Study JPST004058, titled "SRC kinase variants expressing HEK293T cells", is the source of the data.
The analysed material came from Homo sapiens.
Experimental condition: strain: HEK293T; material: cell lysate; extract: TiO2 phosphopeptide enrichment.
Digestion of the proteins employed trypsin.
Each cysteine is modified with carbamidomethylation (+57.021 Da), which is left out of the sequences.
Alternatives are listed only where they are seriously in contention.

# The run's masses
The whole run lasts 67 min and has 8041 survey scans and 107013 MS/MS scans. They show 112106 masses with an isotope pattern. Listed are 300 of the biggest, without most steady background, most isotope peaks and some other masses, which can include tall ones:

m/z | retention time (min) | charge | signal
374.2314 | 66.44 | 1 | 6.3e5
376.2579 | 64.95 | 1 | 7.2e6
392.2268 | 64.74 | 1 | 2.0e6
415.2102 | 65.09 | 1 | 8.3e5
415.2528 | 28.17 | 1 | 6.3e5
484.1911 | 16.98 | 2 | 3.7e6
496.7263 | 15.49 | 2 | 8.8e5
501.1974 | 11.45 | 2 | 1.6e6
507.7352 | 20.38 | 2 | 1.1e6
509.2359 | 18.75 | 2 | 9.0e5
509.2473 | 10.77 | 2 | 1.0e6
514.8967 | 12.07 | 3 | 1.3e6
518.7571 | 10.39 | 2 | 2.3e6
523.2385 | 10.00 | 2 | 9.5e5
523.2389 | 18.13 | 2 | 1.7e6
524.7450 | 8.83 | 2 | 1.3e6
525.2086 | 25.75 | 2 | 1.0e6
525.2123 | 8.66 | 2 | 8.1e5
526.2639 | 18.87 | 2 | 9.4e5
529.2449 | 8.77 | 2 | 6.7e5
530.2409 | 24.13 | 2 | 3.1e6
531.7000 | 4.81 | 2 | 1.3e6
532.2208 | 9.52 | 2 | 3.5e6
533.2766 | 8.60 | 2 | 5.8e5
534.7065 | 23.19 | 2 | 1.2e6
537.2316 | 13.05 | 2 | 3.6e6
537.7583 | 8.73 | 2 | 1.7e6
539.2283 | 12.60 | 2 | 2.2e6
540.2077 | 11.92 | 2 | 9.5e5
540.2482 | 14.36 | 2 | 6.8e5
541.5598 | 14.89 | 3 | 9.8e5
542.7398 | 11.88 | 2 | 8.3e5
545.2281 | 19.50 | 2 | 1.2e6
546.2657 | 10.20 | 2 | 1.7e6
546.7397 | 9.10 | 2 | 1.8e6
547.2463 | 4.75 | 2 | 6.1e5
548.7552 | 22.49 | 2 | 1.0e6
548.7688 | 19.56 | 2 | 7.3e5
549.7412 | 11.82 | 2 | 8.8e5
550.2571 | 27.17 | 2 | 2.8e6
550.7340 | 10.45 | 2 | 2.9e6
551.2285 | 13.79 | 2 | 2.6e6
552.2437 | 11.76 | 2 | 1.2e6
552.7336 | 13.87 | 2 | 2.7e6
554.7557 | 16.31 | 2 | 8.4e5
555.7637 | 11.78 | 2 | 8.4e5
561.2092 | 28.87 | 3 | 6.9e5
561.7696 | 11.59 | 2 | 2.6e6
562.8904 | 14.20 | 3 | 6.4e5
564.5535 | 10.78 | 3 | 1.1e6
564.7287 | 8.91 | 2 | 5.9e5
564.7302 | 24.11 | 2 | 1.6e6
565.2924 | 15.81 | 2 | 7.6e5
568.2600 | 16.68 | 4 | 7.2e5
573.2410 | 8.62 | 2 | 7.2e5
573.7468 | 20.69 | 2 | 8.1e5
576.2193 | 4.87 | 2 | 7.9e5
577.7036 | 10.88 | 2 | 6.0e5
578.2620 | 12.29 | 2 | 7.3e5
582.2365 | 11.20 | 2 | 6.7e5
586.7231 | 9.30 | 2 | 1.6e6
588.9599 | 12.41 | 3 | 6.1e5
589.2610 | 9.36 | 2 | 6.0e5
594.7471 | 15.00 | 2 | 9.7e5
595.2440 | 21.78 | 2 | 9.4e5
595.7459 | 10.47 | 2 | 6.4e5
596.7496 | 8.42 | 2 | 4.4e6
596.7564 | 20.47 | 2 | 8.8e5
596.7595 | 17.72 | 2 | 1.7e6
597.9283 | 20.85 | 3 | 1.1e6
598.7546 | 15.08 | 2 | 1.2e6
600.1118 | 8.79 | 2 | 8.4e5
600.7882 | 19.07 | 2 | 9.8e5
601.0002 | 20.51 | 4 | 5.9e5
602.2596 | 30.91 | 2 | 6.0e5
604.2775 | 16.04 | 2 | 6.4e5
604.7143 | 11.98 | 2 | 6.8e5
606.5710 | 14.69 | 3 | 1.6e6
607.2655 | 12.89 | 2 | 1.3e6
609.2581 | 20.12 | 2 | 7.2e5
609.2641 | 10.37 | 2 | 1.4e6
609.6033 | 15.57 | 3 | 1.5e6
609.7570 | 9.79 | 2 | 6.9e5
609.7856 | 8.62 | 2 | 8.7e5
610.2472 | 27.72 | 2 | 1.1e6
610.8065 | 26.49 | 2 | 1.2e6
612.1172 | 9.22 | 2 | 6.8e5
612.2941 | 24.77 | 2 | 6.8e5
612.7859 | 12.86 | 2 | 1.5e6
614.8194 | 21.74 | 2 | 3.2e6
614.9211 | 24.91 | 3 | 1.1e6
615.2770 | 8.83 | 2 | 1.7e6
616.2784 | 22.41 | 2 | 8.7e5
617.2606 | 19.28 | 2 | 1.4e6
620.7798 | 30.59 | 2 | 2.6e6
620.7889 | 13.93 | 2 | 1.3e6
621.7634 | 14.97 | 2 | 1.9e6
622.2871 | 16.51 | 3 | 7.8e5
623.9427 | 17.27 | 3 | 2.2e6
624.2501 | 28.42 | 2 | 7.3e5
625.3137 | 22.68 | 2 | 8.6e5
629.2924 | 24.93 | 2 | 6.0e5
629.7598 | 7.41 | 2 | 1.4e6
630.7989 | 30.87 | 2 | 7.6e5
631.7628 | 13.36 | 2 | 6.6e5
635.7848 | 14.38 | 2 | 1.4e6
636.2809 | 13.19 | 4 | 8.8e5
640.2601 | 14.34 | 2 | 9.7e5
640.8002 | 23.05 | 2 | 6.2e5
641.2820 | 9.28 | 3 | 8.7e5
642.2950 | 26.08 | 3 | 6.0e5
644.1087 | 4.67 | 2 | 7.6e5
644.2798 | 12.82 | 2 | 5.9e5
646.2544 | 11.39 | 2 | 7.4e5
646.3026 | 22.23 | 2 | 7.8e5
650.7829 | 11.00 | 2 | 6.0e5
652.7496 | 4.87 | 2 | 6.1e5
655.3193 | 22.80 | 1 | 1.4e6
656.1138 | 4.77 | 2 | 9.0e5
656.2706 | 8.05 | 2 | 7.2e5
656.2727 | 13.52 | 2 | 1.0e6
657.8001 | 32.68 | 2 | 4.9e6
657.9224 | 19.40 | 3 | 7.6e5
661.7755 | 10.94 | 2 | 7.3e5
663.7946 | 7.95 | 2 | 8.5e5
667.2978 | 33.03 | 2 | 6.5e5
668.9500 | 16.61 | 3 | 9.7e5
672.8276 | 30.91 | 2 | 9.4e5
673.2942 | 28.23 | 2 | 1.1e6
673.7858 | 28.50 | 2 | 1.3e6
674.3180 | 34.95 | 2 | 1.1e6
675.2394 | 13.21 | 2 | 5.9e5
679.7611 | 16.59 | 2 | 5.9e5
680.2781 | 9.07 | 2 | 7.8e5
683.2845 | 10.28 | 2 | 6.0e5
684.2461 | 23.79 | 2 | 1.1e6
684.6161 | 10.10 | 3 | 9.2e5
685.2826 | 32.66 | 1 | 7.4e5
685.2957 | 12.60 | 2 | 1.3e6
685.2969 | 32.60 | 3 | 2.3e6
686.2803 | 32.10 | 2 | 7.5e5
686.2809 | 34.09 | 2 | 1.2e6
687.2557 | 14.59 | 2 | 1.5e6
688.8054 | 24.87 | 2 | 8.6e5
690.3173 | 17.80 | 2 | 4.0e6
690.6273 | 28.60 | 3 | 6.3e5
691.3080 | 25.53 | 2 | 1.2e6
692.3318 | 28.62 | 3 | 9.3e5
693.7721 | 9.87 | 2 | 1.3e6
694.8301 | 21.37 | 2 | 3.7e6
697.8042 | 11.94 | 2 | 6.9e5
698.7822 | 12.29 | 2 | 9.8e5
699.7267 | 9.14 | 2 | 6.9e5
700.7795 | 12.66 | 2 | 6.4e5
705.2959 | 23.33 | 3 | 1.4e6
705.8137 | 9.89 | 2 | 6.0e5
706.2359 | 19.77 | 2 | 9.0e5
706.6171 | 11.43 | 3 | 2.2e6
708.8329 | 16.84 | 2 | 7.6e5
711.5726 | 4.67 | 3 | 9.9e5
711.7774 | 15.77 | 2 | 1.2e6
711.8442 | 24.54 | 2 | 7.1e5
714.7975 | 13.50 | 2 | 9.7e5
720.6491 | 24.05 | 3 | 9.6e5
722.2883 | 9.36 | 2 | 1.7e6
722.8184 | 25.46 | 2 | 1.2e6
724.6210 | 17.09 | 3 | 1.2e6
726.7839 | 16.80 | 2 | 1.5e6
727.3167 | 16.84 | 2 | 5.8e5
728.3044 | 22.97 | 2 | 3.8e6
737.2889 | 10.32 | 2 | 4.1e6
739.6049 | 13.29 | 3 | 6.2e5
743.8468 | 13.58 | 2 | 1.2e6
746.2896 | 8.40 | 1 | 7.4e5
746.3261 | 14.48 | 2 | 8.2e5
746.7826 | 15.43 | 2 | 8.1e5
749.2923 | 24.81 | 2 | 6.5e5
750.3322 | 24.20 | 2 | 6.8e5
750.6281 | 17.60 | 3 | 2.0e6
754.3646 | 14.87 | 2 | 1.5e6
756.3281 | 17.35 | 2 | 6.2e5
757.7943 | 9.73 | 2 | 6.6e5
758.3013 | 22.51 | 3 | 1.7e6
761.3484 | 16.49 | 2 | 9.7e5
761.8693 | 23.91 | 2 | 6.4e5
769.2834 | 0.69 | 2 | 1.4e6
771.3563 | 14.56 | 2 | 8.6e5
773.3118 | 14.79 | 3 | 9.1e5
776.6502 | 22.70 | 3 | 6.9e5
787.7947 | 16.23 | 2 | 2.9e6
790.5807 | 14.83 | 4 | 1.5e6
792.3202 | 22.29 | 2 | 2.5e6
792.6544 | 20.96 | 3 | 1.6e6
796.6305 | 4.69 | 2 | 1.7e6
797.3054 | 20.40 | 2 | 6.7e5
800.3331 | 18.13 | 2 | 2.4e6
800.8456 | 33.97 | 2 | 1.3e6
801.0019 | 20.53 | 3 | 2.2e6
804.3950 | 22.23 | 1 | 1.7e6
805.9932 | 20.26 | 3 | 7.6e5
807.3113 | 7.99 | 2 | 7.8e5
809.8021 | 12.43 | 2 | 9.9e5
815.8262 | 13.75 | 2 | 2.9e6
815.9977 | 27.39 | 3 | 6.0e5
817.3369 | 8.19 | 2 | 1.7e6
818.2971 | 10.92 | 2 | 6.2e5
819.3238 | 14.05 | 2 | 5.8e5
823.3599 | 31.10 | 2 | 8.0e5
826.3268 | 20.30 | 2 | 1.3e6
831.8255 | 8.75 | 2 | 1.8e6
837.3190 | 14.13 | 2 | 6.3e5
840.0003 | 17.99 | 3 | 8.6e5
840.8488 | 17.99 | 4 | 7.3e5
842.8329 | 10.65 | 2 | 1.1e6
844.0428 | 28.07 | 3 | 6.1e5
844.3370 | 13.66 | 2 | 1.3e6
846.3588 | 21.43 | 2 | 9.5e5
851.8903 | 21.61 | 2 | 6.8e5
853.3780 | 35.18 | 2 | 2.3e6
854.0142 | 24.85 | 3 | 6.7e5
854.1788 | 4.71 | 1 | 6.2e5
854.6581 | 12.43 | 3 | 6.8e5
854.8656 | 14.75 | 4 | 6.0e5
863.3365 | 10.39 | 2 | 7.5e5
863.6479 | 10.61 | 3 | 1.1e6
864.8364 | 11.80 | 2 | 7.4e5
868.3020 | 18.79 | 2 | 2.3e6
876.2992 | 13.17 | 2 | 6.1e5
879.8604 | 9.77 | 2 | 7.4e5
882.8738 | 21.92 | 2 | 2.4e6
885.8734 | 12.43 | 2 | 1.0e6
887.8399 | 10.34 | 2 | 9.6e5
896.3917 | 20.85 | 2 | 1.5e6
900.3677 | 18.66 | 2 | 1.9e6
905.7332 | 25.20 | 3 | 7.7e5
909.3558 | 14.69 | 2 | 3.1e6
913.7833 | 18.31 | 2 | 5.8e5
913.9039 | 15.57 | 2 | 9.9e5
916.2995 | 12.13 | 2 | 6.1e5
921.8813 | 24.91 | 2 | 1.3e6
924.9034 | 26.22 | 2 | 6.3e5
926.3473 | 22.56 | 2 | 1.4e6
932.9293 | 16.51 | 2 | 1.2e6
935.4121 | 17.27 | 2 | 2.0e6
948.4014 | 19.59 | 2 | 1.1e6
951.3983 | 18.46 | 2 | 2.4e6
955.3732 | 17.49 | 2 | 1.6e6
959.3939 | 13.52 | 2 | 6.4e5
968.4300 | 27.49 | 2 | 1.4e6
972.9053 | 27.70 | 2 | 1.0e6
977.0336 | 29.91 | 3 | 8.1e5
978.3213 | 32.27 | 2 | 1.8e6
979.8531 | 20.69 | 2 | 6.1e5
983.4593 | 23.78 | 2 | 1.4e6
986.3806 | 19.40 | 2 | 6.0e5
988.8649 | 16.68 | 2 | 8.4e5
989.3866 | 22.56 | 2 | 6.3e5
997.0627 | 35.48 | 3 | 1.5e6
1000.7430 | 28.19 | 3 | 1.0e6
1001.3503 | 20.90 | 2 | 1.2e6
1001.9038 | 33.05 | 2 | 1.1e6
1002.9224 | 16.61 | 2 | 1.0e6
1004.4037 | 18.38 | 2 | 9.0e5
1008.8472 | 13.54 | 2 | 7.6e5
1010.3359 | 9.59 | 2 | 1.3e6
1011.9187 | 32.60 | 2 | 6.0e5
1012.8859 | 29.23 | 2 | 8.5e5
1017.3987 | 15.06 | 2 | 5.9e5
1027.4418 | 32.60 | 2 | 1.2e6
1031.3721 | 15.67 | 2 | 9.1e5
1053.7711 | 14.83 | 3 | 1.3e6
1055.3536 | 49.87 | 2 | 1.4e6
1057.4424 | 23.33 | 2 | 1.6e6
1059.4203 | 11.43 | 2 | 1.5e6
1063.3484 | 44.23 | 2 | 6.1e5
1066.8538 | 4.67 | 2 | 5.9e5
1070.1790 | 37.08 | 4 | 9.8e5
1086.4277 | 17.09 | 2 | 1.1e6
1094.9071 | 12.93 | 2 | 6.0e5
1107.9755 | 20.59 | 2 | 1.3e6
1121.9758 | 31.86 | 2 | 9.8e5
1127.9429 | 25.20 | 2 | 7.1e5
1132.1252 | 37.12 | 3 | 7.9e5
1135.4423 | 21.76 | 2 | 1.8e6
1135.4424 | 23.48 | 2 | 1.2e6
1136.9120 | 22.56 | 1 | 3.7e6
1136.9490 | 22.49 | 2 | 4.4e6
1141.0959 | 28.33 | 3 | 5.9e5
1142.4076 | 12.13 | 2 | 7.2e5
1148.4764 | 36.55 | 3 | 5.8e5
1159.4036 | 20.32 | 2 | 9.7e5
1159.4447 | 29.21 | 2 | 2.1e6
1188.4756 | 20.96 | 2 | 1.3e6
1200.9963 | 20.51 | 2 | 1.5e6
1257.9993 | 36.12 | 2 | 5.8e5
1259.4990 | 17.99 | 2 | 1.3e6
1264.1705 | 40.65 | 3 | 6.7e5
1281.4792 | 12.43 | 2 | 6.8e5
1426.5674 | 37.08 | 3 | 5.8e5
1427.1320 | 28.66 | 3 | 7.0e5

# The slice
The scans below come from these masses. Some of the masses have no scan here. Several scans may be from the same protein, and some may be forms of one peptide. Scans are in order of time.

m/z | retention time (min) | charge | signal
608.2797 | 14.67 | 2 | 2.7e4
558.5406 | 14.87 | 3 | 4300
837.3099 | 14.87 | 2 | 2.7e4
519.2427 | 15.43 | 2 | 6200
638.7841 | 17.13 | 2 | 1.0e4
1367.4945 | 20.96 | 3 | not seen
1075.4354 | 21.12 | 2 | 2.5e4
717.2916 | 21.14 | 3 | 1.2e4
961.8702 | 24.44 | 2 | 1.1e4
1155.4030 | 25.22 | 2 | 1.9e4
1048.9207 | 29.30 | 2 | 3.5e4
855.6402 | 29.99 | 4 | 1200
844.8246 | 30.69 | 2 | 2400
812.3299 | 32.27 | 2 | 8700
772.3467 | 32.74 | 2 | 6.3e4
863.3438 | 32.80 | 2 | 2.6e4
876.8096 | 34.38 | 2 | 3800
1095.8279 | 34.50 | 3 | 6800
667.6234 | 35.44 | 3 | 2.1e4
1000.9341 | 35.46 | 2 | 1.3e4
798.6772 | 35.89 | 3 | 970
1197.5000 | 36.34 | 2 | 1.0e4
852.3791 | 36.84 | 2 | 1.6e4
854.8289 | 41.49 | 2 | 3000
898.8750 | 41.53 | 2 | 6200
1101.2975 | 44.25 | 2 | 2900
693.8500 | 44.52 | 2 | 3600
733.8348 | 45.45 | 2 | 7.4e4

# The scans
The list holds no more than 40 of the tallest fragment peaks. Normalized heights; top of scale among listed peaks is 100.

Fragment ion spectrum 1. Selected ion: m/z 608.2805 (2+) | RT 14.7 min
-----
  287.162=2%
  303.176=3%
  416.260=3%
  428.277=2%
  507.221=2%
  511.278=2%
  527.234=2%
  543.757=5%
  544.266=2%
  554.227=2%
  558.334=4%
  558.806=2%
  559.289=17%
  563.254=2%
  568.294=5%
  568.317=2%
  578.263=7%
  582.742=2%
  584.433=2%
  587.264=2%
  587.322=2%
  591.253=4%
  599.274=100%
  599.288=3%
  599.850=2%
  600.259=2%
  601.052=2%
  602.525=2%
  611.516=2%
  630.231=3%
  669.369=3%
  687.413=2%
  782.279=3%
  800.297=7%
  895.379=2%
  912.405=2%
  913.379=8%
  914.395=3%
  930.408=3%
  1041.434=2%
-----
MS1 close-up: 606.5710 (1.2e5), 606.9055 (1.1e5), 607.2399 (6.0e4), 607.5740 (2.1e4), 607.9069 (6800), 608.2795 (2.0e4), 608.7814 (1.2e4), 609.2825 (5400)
Identified fragments: 303.176 (y2), 416.260 (y3), 558.334 (y5), 930.408 (y7), 543.757 (y8++), 800.297 (b6), 913.379 (b7), 1041.434 (b8), 669.369 (y6-H2O), 782.279 (b6-H2O), 559.289 (precursor-H3PO4++), 599.274 (precursor-H2O++)
Match: ERY(ph)EAAIQR (near certain)
Protein: MAP7 domain-containing protein 1 (MAP7D1, Q3KQU3)

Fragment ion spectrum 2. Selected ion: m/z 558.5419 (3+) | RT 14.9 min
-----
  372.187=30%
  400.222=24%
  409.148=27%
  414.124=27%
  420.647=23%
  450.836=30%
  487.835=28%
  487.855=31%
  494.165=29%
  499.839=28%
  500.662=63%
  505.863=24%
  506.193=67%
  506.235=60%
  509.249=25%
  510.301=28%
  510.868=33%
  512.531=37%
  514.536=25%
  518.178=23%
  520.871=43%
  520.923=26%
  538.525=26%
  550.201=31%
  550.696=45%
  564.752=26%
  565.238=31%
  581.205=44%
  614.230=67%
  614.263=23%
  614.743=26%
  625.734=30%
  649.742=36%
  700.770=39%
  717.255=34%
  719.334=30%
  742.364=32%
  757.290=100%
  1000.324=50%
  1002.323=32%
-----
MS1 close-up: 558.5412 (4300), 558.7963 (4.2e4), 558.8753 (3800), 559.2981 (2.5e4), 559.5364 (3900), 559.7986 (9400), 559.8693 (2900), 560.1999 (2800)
Identified fragments: 757.290 (y5), 1000.324 (y6), 500.662 (y6++), 550.201 (y7++), 614.230 (y9++), 649.742 (y10++)
Match: NCTAGAVY(ph)TY(ph)HEK (very likely)
Protein: Nitric oxide synthase-interacting protein (NOSIP, Q9Y314)

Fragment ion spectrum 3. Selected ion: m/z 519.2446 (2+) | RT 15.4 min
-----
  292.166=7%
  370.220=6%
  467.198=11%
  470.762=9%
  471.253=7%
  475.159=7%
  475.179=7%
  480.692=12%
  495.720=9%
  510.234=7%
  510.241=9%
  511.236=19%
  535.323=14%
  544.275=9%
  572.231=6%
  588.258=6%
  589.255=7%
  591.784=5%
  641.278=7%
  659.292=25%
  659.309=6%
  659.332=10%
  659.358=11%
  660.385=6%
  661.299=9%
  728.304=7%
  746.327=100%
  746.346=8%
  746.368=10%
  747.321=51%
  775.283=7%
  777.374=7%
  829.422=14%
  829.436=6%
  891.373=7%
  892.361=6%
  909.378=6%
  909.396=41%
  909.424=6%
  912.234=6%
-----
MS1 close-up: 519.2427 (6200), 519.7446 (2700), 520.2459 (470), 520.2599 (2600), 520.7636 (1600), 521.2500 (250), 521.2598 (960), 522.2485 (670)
Identified fragments: 475.179 (y3), 588.258 (y4), 659.292 (y5), 746.327 (y6), 909.378 (y7), 292.166 (b2), 728.304 (y6-H2O), 891.373 (y7-H2O), 892.361 (y7-NH3), 510.241 (precursor-H2O++)
Match: KYSAIY(ph)GR (near certain)
Protein: NGFI-A-binding protein 1 (NAB1, Q13506)

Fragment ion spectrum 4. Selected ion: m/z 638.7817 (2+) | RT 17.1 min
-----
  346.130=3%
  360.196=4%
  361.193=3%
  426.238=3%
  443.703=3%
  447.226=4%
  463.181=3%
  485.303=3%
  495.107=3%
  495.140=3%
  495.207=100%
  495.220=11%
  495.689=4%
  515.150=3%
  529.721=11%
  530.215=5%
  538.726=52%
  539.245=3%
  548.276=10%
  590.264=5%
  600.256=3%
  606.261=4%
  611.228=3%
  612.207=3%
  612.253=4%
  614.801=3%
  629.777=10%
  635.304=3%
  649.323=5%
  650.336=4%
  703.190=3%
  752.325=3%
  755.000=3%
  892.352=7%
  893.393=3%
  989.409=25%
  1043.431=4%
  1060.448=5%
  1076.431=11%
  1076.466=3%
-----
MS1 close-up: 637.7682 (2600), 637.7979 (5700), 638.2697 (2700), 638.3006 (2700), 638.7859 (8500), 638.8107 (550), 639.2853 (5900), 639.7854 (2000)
Identified fragments: 360.196 (y3), 447.226 (y4), 548.276 (y5), 649.323 (y6), 892.352 (y7), 989.409 (y8), 495.207 (y8++), 1076.431 (y9), 538.726 (y9++), 529.721 (y9-H2O++), 530.215 (y9-NH3++), 629.777 (precursor-H2O++)
Match: SLSPY(ph)TTSANR (near certain)
Protein: Metastasis-associated protein MTA2 (MTA2, O94776)

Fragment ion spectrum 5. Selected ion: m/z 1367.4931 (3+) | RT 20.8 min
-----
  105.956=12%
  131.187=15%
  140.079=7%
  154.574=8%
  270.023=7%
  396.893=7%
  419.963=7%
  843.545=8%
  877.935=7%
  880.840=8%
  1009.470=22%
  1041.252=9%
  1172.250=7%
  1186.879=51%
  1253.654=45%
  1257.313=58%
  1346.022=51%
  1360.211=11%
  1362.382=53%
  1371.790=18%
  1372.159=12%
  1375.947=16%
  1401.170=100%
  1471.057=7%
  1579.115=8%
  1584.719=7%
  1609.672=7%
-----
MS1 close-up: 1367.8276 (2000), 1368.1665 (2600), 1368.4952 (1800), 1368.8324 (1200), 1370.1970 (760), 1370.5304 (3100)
Identified fragments: -
Match: no confident match

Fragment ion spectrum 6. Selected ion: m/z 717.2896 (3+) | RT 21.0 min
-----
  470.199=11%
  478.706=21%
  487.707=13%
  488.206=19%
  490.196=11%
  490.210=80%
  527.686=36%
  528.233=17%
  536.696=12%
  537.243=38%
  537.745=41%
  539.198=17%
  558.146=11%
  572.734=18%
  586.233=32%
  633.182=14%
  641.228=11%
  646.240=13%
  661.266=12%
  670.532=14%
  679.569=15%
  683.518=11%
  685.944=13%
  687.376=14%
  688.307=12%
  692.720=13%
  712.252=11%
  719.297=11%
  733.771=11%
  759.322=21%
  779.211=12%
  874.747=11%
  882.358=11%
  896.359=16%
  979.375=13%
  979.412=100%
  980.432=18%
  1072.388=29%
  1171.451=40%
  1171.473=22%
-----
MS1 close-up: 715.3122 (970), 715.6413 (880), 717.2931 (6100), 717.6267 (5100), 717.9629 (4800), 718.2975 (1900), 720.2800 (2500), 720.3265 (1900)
Identified fragments: 882.358 (y8), 979.412 (y9), 490.210 (y9++), 539.198 (b4), 1072.388 (b9), 536.696 (b9++), 1171.451 (b10), 586.233 (b10++), 487.707 (b9-H3PO4++), 527.686 (b9-H2O++), 537.243 (b10-H3PO4++), 661.266 (b12-H2O++), 537.745 (b10-H3PO4++ iso1)
Match: RS(ph)SQPS(ph)PTAVPASDS(ph)PPTK (long shot) / RSS(ph)QPS(ph)PTAVPASDS(ph)PPTK (long shot)
The fragments leave the site open.
Protein: MAP7 domain-containing protein 1 (MAP7D1, Q3KQU3), if the peptide is right

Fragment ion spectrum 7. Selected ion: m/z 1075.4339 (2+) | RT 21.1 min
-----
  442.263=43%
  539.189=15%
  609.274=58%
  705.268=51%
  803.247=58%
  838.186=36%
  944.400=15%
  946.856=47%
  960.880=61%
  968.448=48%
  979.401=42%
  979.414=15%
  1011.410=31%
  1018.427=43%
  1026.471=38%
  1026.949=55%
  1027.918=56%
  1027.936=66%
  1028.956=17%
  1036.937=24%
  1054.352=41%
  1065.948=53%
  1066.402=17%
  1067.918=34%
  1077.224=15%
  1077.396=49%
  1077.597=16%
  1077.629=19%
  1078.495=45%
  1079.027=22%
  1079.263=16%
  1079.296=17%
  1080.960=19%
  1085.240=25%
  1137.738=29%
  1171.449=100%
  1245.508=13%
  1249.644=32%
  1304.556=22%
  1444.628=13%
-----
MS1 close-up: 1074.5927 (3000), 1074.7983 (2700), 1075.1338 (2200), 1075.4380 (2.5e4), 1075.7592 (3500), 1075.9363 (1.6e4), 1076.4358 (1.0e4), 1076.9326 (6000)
Identified fragments: 442.263 (y4), 609.274 (y5), 979.414 (y9), 1078.495 (y10), 539.189 (b4), 803.247 (b6), 1171.449 (b10), 1249.644 (y13-H3PO4), 705.268 (b6-H3PO4)
Match: RSS(ph)QPS(ph)PTAVPASDS(ph)PPTK (toss-up) / RS(ph)SQPS(ph)PTAVPASDS(ph)PPTK (long shot)
The fragments leave the site open.
Protein: MAP7 domain-containing protein 1 (MAP7D1, Q3KQU3), if the peptide is right

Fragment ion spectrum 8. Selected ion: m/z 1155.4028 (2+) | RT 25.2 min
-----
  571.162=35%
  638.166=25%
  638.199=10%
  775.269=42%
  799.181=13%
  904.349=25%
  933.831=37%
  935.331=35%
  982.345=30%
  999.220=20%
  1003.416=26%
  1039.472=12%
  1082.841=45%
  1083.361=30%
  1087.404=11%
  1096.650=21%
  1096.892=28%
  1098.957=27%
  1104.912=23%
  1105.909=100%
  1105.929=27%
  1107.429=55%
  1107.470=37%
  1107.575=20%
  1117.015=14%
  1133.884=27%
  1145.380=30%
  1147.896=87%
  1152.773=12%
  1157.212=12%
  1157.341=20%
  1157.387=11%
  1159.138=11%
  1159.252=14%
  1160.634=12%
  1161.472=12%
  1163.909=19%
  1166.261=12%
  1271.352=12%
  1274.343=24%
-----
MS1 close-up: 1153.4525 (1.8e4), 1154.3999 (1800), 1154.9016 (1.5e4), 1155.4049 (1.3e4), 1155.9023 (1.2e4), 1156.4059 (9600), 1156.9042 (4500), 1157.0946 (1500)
Identified fragments: -
Match: unassigned

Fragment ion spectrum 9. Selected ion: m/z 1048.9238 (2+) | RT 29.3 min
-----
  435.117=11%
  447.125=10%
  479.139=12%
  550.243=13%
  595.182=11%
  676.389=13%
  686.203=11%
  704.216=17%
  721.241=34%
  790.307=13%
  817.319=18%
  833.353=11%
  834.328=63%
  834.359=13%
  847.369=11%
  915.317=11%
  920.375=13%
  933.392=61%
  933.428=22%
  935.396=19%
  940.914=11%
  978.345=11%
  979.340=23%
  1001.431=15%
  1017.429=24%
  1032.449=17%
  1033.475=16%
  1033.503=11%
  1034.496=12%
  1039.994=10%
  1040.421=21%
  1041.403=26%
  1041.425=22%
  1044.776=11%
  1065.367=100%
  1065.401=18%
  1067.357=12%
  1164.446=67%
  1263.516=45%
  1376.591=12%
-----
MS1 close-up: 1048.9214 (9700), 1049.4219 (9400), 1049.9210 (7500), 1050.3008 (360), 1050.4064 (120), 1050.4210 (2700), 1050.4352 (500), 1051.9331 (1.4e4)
Identified fragments: 978.345 (y7), 1065.367 (y8), 1164.446 (y9), 1263.516 (y10), 1376.591 (y11), 479.139 (b4), 721.241 (b6), 834.328 (b7), 933.392 (b8), 1032.449 (b9), 704.216 (b6-NH3), 817.319 (b7-NH3), 1040.421 (precursor-NH3++)
Match: TDM(ox)DNQIVVSDY(ph)AQMDR (very likely)
Protein: T-complex protein 1 subunit delta (CCT4, P50991)

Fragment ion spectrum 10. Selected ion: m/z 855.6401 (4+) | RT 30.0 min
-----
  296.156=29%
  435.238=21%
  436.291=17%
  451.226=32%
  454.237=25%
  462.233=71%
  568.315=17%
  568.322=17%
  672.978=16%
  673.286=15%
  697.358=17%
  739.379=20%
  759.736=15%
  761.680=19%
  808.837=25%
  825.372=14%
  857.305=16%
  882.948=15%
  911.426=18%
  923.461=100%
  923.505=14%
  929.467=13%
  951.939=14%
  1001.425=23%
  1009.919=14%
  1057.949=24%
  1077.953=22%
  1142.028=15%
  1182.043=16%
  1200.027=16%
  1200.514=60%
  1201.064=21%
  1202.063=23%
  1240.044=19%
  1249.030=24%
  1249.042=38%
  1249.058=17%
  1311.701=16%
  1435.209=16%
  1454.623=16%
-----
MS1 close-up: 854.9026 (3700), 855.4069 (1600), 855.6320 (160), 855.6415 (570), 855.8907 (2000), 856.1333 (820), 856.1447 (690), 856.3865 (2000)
Identified fragments: 568.322 (y5), 697.358 (y6), 923.461 (y8), 462.233 (y8++), 1057.949 (b21++), 1249.042 (b25++), 1240.044 (b25-H2O++)
Match: GTEPS(ph)PGGTPQPSRPVS(ph)PAGPPEGVPEEAQPPR (long shot) / GTEPSPGGT(ph)PQPSRPVS(ph)PAGPPEGVPEEAQPPR (long shot) / GTEPS(ph)PGGT(ph)PQPSRPVSPAGPPEGVPEEAQPPR (long shot) / GTEPS(ph)PGGTPQPS(ph)RPVSPAGPPEGVPEEAQPPR (long shot)
The fragments leave the site open.
Protein: B-cell CLL/lymphoma 7 protein family member C (BCL7C, Q8WUZ0), if the peptide is right

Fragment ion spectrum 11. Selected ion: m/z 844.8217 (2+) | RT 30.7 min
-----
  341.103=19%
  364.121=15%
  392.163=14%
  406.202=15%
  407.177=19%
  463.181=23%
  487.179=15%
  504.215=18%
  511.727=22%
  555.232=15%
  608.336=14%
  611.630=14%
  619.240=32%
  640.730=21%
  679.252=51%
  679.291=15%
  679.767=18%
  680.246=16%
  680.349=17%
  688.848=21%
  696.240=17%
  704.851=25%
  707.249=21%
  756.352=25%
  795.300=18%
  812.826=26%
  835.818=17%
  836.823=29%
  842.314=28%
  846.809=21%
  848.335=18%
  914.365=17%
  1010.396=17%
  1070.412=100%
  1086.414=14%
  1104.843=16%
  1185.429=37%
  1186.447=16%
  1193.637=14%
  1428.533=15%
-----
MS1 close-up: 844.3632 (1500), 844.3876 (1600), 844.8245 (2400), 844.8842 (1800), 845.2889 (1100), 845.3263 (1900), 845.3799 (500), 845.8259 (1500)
Identified fragments: 679.252 (y5), 842.314 (y6), 487.179 (y7++), 1070.412 (y8), 1185.429 (y9), 1428.533 (y11), 504.215 (b4), 619.240 (b5), 1010.396 (b8), 812.826 (precursor-CH4SO++), 835.818 (precursor-H2O++), 392.163 (int(PMY))
Match: LM(ox)NEDPMYSMY(ph)AK (near certain)
Protein: Signal transducing adapter molecule 1 (STAM, Q92783)

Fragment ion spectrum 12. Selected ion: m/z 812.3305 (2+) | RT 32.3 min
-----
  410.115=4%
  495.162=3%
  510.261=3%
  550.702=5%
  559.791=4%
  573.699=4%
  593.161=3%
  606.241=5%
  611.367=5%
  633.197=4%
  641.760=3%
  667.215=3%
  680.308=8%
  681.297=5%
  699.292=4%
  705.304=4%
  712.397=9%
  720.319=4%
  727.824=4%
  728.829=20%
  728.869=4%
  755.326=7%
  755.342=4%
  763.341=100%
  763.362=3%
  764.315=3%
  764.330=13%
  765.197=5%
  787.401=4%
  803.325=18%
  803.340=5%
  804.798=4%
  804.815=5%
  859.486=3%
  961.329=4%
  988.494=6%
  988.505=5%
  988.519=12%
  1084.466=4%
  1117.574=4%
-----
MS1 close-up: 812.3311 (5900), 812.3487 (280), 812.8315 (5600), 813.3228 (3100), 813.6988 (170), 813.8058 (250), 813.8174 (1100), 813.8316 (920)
Identified fragments: 712.397 (y6), 988.505 (y8), 680.308 (y10++), 728.829 (y11++), 765.197 (b5), 633.197 (b9++), 720.319 (y11-NH3++), 410.115 (b3-H3PO4), 667.215 (b5-H3PO4), 763.341 (precursor-H3PO4++), 803.325 (precursor-H2O++)
Match: S(ph)PY(ph)QEFTDHLVK (near certain)
Protein: Small ribosomal subunit protein uS5 (RPS2, P15880)

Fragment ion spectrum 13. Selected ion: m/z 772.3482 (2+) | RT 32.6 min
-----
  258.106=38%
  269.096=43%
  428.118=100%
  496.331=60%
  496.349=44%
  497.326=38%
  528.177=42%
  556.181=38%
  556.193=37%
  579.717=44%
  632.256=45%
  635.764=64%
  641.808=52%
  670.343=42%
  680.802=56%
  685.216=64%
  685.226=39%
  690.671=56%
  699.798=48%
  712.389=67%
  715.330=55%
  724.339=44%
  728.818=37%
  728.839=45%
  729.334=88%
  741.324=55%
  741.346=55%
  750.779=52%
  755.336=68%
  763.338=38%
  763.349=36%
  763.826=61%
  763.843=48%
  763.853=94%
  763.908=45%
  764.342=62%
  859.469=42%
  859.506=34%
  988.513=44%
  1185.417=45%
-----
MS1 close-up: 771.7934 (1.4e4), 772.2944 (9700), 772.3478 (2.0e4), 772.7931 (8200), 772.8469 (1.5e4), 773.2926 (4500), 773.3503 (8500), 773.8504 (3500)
Compared with scan 12, the neutral mass is about 79.96 Da lighter. Recurring here: scan 12's y6, y8 and y11++. Shifted by that mass: scan 12's b5 to 685.226.
Identified fragments: 496.331 (y4), 712.389 (y6), 859.469 (y7), 988.513 (y8), 728.839 (y11++), 428.118 (b3), 556.181 (b4), 685.226 (b5), 1185.417 (b9), 763.338 (precursor-H2O++), 763.826 (precursor-NH3++), 763.843 (precursor-H2O++ iso1), 764.342 (precursor-H2O++ iso2)
Match: SPY(ph)QEFTDHLVK (near certain)
Protein: Small ribosomal subunit protein uS5 (RPS2, P15880)

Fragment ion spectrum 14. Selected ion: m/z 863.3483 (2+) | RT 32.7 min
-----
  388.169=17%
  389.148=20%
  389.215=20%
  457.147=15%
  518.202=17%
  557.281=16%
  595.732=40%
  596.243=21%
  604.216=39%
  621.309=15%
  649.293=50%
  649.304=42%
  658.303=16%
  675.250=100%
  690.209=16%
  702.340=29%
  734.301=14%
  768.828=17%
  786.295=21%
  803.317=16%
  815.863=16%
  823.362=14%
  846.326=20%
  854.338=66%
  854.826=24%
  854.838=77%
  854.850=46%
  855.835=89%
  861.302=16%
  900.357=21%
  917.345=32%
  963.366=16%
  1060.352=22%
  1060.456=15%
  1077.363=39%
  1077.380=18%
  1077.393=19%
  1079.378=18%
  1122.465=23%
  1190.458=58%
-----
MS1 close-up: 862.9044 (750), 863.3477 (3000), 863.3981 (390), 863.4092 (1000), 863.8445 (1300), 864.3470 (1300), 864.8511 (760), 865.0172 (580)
Identified fragments: 604.216 (y4), 675.250 (y5), 803.317 (y6), 917.345 (y7), 1077.380 (y8), 1190.458 (y9), 595.732 (y9++), 389.148 (b3), 649.304 (b5), 1122.465 (b9), 786.295 (y6-NH3), 1060.352 (y8-NH3), 518.202 (b4-H2O), 621.309 (a5), 854.338 (precursor-H2O++), 854.826 (precursor-NH3++), 854.838 (precursor-H2O++ iso1)
Match: QMEFLCNQAGY(ph)ER (near certain)
Protein: NGFI-A-binding protein 1 (NAB1, Q13506)

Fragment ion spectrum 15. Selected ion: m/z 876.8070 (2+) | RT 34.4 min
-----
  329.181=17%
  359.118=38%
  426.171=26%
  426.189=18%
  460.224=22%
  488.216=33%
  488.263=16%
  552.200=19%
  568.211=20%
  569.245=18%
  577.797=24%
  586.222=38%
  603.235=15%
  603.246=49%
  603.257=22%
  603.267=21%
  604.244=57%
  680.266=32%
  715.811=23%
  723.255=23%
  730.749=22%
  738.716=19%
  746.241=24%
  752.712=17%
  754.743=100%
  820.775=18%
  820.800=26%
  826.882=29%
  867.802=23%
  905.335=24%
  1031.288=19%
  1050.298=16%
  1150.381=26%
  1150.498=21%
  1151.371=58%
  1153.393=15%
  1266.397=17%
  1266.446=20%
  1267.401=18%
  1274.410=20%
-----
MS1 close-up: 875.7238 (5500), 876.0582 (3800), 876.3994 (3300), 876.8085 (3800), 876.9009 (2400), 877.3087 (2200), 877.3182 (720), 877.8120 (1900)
Identified fragments: 1150.381 (y8), 754.743 (y11++), 488.216 (b4), 603.246 (b5), 746.241 (y11-NH3++), 586.222 (b5-NH3), 1274.410 (b10-H2O), 460.224 (a4), 867.802 (precursor-H2O++), 359.118 (int(NED))
Match: LMNEDPMY(ph)SMY(ph)AK (toss-up) / LMNEDPMY(ph)S(ph)MYAK (long shot) / LMNEDPMYS(ph)MY(ph)AK (long shot)
The fragments leave the site open.
Protein: Signal transducing adapter molecule 1 (STAM, Q92783)

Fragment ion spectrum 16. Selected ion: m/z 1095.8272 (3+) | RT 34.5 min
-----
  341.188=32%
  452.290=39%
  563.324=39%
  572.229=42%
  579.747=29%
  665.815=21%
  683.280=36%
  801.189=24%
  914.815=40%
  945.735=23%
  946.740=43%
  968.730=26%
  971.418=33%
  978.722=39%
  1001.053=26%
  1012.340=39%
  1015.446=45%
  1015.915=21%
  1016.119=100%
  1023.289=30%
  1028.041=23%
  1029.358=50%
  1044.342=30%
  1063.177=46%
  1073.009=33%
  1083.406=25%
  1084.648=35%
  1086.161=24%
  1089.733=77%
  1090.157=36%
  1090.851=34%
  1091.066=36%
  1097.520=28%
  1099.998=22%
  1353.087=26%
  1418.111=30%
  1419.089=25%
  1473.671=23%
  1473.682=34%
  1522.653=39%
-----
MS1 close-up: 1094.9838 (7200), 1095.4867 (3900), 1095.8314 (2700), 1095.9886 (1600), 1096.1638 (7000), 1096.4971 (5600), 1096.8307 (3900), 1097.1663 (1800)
Identified fragments: 683.280 (y12++), 1353.087 (y25++), 1522.653 (y28++), 1015.446 (y28+++), 452.290 (b4), 1473.682 (y28-H3PO4++), 563.324 (b5-H2O), 1418.111 (b26-NH3++), 1063.177 (precursor-H3PO4+++), 1090.157 (precursor-NH3+++)
Match: QLPLEPES(ph)PSGQVGPRPAPPQEES(ph)PSSEAK (long shot) / QLPLEPESPS(ph)GQVGPRPAPPQEES(ph)PSSEAK (long shot)
The fragments leave the site open.
Protein: MAP7 domain-containing protein 1 (MAP7D1, Q3KQU3), if the peptide is right

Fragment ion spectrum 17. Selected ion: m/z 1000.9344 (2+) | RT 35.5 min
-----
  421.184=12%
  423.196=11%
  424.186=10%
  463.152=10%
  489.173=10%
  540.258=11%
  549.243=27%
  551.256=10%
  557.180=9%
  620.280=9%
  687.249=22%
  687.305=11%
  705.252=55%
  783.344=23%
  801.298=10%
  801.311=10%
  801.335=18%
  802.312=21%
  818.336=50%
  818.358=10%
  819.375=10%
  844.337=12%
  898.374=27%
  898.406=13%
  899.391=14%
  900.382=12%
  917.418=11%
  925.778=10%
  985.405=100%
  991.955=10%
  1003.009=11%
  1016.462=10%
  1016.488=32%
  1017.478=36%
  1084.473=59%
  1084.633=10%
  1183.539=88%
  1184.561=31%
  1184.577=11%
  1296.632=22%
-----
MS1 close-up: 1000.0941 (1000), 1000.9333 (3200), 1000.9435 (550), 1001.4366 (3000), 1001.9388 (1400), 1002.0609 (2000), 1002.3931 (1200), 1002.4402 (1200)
Identified fragments: 421.184 (y3), 549.243 (y4), 620.280 (y5), 783.344 (y6), 898.374 (y7), 985.405 (y8), 1084.473 (y9), 1183.539 (y10), 1296.632 (y11), 463.152 (b4), 705.252 (b6), 818.336 (b7), 917.418 (b8), 1016.462 (b9), 687.249 (b6-H2O), 801.311 (b7-NH3), 899.391 (b8-H2O), 900.382 (b8-NH3), 489.173 (int(MDNQ))
Match: TDMDNQIVVSDYAQMDR (near certain)
Protein: T-complex protein 1 subunit delta (CCT4, P50991)

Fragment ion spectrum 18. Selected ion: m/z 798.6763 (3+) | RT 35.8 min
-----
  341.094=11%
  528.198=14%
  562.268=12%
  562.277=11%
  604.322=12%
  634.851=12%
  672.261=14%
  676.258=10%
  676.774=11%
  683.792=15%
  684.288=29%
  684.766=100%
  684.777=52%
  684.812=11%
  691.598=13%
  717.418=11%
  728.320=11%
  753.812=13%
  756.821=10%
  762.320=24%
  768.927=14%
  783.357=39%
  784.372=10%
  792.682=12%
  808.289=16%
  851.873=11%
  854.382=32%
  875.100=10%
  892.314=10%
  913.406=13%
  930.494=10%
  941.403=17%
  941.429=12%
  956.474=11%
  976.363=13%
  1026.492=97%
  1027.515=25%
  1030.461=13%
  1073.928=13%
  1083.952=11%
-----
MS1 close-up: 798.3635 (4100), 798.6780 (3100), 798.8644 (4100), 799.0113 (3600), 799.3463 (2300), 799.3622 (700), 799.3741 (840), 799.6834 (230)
Identified fragments: 783.357 (y7), 854.382 (y8), 941.429 (y9), 684.766 (y12++), 913.406 (b8), 1026.492 (b9), 562.277 (b10++), 683.792 (b11++), 676.258 (y12-NH3++), 792.682 (precursor-H2O+++), 341.094 (int(PY(ph)))
Match: IDFVAHDDIPY(ph)SSAGSDDVYK (very likely)
Protein: Choline-phosphate cytidylyltransferase A (PCYT1A, P49585) (or a close relative)

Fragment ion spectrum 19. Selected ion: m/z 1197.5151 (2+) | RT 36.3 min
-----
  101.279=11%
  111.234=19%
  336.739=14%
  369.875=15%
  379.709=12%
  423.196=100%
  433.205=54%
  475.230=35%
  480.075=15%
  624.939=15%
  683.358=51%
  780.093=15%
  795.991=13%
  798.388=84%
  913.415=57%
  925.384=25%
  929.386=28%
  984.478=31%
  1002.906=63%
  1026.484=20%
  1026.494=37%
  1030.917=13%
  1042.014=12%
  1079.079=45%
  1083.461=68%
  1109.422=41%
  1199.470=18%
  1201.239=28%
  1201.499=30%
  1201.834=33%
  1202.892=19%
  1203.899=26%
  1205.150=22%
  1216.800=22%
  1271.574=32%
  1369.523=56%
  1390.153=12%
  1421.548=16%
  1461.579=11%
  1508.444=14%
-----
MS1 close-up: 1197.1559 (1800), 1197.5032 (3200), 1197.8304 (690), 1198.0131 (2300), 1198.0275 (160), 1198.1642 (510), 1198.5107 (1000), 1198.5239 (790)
Identified fragments: 1083.461 (y19++), 683.358 (b6), 798.388 (b7), 913.415 (b8), 1026.494 (b9)
Match: IDFVAHDDIPY(ph)SSAGSDDVYK (long shot) / IDFVAHDDIPYSSAGS(ph)DDVYK (long shot) / IDFVAHDDIPYSS(ph)AGSDDVYK (long shot) / IDFVAHDDIPYS(ph)SAGSDDVYK (long shot)
The fragments leave the site open.
Protein: Choline-phosphate cytidylyltransferase A (PCYT1A, P49585) (or a close relative), if the peptide is right

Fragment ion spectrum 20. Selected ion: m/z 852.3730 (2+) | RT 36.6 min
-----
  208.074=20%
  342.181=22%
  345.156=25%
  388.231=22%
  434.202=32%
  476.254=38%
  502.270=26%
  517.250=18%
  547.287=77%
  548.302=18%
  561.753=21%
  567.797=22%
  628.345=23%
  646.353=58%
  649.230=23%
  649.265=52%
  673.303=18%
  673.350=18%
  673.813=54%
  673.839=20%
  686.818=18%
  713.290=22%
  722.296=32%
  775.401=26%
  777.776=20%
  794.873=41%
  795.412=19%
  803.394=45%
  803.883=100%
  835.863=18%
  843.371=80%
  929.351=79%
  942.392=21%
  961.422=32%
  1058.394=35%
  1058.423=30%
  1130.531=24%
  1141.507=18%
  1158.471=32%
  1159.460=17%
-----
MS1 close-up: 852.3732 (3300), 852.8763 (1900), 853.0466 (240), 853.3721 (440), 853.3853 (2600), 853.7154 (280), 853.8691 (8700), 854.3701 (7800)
Identified fragments: 649.265 (y5), 929.351 (y7), 1058.394 (y8), 722.296 (y12++), 476.254 (b4), 547.287 (b5), 646.353 (b6), 775.401 (b7), 942.392 (b8), 1130.531 (y10-H3PO4), 673.303 (y12-H3PO4++), 713.290 (y12-H2O++), 628.345 (b6-H2O), 803.394 (precursor-H3PO4++), 843.371 (precursor-H2O++), 434.202 (int(FTNA))
Match: LFTNAVES(ph)LDEEEK (near certain)
Protein: Mis18-binding protein 1 (MIS18BP1, Q6P0N0)

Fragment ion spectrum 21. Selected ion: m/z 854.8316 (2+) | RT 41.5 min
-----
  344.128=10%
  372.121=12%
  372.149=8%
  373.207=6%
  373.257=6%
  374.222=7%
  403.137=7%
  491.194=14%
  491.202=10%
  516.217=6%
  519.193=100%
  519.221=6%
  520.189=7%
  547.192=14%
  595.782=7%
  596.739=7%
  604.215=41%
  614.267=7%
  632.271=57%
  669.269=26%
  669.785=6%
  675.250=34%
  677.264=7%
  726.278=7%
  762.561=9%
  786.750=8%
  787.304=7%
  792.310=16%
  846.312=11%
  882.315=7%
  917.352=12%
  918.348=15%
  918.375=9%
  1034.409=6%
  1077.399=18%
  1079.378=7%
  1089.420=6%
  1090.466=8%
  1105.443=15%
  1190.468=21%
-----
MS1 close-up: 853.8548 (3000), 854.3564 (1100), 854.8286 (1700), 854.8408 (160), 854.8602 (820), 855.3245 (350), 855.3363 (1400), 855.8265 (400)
Compared with scan 14, the neutral mass is about 17.03 Da lighter. The peaks in common include that scan's y4, y5, y7, y8 and y9. Shifted by that mass: that scan's b3 to 372.121, b5 to 632.271, b9 to 1105.443.
Identified fragments: 547.192 (y3), 604.215 (y4), 675.250 (y5), 917.352 (y7), 1077.399 (y8), 1190.468 (y9), 669.269 (y10++), 372.121 (b3), 519.193 (b4), 632.271 (b5), 792.310 (b6), 1034.409 (b8), 1105.443 (b9), 614.267 (b5-H2O), 344.128 (a3), 491.194 (a4), 846.312 (precursor-NH3++), 403.137 (int(CNQ))
Match: (pyro)-QMEFLCNQAGY(ph)ER (near certain)
Protein: NGFI-A-binding protein 1 (NAB1, Q13506)

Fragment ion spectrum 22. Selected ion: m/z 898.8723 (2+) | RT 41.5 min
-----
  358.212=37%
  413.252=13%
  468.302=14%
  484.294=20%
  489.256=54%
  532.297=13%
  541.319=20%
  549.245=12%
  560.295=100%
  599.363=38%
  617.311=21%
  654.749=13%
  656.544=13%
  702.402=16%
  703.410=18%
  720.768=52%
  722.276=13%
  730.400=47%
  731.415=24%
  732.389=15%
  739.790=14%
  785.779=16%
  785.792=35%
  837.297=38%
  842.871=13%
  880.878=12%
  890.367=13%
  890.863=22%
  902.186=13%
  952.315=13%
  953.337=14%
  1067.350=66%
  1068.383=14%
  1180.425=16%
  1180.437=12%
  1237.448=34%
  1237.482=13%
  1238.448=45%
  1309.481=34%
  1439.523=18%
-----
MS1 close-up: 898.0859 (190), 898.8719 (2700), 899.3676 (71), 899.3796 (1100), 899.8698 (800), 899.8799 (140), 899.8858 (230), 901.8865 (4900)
Identified fragments: 837.297 (y6), 952.315 (y7), 1067.350 (y8), 1180.437 (y9), 1237.448 (y10), 654.749 (y11++), 1439.523 (y12), 785.792 (y13++), 358.212 (b3), 489.256 (b4), 560.295 (b5), 617.311 (b6), 730.400 (b7), 532.297 (a5), 702.402 (a7), 890.367 (precursor-NH3++), 890.863 (precursor-NH3++ iso1), 1238.448 (y10 iso1)
Match: LLMMAGIDDCY(ph)TSAR (near certain)
Protein: Small ribosomal subunit protein uS5 (RPS2, P15880)

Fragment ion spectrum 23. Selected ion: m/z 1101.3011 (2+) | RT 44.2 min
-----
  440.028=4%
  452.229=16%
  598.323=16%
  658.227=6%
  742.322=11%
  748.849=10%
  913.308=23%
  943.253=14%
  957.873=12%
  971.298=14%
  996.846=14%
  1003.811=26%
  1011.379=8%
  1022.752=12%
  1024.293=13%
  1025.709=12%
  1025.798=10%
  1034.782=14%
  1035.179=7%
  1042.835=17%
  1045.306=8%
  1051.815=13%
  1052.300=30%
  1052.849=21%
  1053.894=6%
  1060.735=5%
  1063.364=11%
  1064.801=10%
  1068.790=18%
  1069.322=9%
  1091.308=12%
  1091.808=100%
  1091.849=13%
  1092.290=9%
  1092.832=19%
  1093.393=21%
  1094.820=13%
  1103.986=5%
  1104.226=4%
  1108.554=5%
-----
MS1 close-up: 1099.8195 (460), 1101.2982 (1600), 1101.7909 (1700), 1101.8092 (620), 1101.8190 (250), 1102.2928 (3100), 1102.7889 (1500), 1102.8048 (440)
Identified fragments: -
Match: unidentified

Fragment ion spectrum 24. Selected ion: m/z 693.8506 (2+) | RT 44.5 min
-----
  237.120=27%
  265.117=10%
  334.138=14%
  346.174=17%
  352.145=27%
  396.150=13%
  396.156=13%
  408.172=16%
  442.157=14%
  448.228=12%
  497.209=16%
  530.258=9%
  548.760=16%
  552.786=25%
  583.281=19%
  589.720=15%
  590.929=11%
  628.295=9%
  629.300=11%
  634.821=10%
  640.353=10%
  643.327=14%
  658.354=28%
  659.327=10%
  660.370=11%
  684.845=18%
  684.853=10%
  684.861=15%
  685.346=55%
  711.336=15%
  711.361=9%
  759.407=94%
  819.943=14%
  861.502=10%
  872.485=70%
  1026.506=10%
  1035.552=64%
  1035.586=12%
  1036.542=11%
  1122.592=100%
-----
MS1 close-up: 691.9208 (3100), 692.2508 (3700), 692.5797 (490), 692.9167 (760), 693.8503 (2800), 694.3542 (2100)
Identified fragments: 658.354 (y5), 759.407 (y6), 872.485 (y7), 1035.552 (y8), 1122.592 (y9), 643.327 (y10++), 265.117 (b2), 352.145 (b3), 628.295 (b5), 640.353 (y5-H2O), 552.786 (y9-H2O++), 634.821 (y10-NH3++), 334.138 (b3-H2O), 497.209 (b4-H2O), 711.336 (b6-H2O), 237.120 (a2), 684.845 (precursor-H2O++), 685.346 (precursor-NH3++)
Match: TYSYLTPDLWK (near certain)
Protein: Small ribosomal subunit protein uS5 (RPS2, P15880)

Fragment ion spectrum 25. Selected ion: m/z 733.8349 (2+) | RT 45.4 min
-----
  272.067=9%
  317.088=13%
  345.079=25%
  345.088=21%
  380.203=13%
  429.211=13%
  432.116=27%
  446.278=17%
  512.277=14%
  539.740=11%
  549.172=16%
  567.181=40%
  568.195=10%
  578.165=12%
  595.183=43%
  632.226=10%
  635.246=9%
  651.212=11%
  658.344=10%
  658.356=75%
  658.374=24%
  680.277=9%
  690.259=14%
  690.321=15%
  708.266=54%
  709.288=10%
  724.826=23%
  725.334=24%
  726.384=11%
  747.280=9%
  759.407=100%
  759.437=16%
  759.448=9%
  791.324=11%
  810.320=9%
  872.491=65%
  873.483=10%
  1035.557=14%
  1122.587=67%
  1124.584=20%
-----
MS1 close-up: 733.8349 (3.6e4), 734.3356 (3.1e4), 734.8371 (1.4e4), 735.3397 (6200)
Against scan 24, this peptide measures about 79.97 Da heavier. The peaks in common include that scan's y5, y6, y7, y8 and y9. Moved by the same mass: that scan's b2 to 345.088, b3 to 432.116, b5 to 708.266.
Identified fragments: 446.278 (y3), 658.356 (y5), 759.407 (y6), 380.203 (y6++), 872.491 (y7), 1035.557 (y8), 1122.587 (y9), 345.088 (b2), 432.116 (b3), 595.183 (b4), 708.266 (b5), 690.259 (b5-H2O), 317.088 (a2), 724.826 (precursor-H2O++)
Match: TY(ph)SYLTPDLWK (near certain)
Protein: Small ribosomal subunit protein uS5 (RPS2, P15880)

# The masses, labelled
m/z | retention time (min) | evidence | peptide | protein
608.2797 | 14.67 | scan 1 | ERY(ph)EAAIQR | MAP7D1
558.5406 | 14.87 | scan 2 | NCTAGAVY(ph)TY(ph)HEK | NOSIP
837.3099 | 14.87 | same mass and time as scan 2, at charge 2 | NCTAGAVY(ph)TY(ph)HEK | NOSIP
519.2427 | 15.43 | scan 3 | KYSAIY(ph)GR | NAB1
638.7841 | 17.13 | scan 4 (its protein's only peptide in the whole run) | SLSPY(ph)TTSANR | MTA2 (rests on one peptide)
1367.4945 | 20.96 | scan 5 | unknown | -
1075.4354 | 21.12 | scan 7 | RSS(ph)QPS(ph)PTAVPASDS(ph)PPTK (only a guess) | MAP7D1, if the peptide is right
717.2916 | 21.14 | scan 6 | RS(ph)SQPS(ph)PTAVPASDS(ph)PPTK (only a guess) | MAP7D1, if the peptide is right
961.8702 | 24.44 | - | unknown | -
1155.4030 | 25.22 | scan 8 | unknown | -
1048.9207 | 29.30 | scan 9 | TDM(ox)DNQIVVSDY(ph)AQMDR | CCT4
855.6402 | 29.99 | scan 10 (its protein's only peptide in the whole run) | GTEPS(ph)PGGTPQPSRPVS(ph)PAGPPEGVPEEAQPPR (only a guess) | BCL7C, if the peptide is right (rests on one peptide)
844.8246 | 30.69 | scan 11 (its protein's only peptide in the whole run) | LM(ox)NEDPMYSMY(ph)AK | STAM (rests on one peptide)
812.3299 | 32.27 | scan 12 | S(ph)PY(ph)QEFTDHLVK | RPS2
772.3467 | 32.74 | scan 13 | SPY(ph)QEFTDHLVK | RPS2
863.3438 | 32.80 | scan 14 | QMEFLCNQAGY(ph)ER | NAB1
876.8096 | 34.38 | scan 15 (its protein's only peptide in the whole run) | LMNEDPMY(ph)SMY(ph)AK (site uncertain) | STAM (rests on one peptide)
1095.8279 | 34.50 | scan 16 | QLPLEPES(ph)PSGQVGPRPAPPQEES(ph)PSSEAK (only a guess) | MAP7D1, if the peptide is right
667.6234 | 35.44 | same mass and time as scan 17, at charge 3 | TDMDNQIVVSDYAQMDR | CCT4
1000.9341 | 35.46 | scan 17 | TDMDNQIVVSDYAQMDR | CCT4
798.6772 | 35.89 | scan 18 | IDFVAHDDIPY(ph)SSAGSDDVYK | PCYT1A (or a close relative)
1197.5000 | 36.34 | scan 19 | IDFVAHDDIPY(ph)SSAGSDDVYK (only a guess) | PCYT1A (or a close relative), if the peptide is right
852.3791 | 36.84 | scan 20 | LFTNAVES(ph)LDEEEK | MIS18BP1
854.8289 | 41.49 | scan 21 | (pyro)-QMEFLCNQAGY(ph)ER | NAB1
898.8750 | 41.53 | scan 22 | LLMMAGIDDCY(ph)TSAR | RPS2
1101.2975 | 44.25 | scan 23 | unknown | -
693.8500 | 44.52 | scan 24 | TYSYLTPDLWK | RPS2
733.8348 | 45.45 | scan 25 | TY(ph)SYLTPDLWK | RPS2

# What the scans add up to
- Scans 3, 14 and 21: 2 peptides of NGFI-A-binding protein 1 (NAB1, Q13506). These scans cover residues 251-258 and 374-386 of its 487 residues.
- Scans 12, 13, 22, 24 and 25: 3 peptides of Small ribosomal subunit protein uS5 (RPS2, P15880). These scans cover residues 213-227, 247-257 and 264-275 of its 293 residues.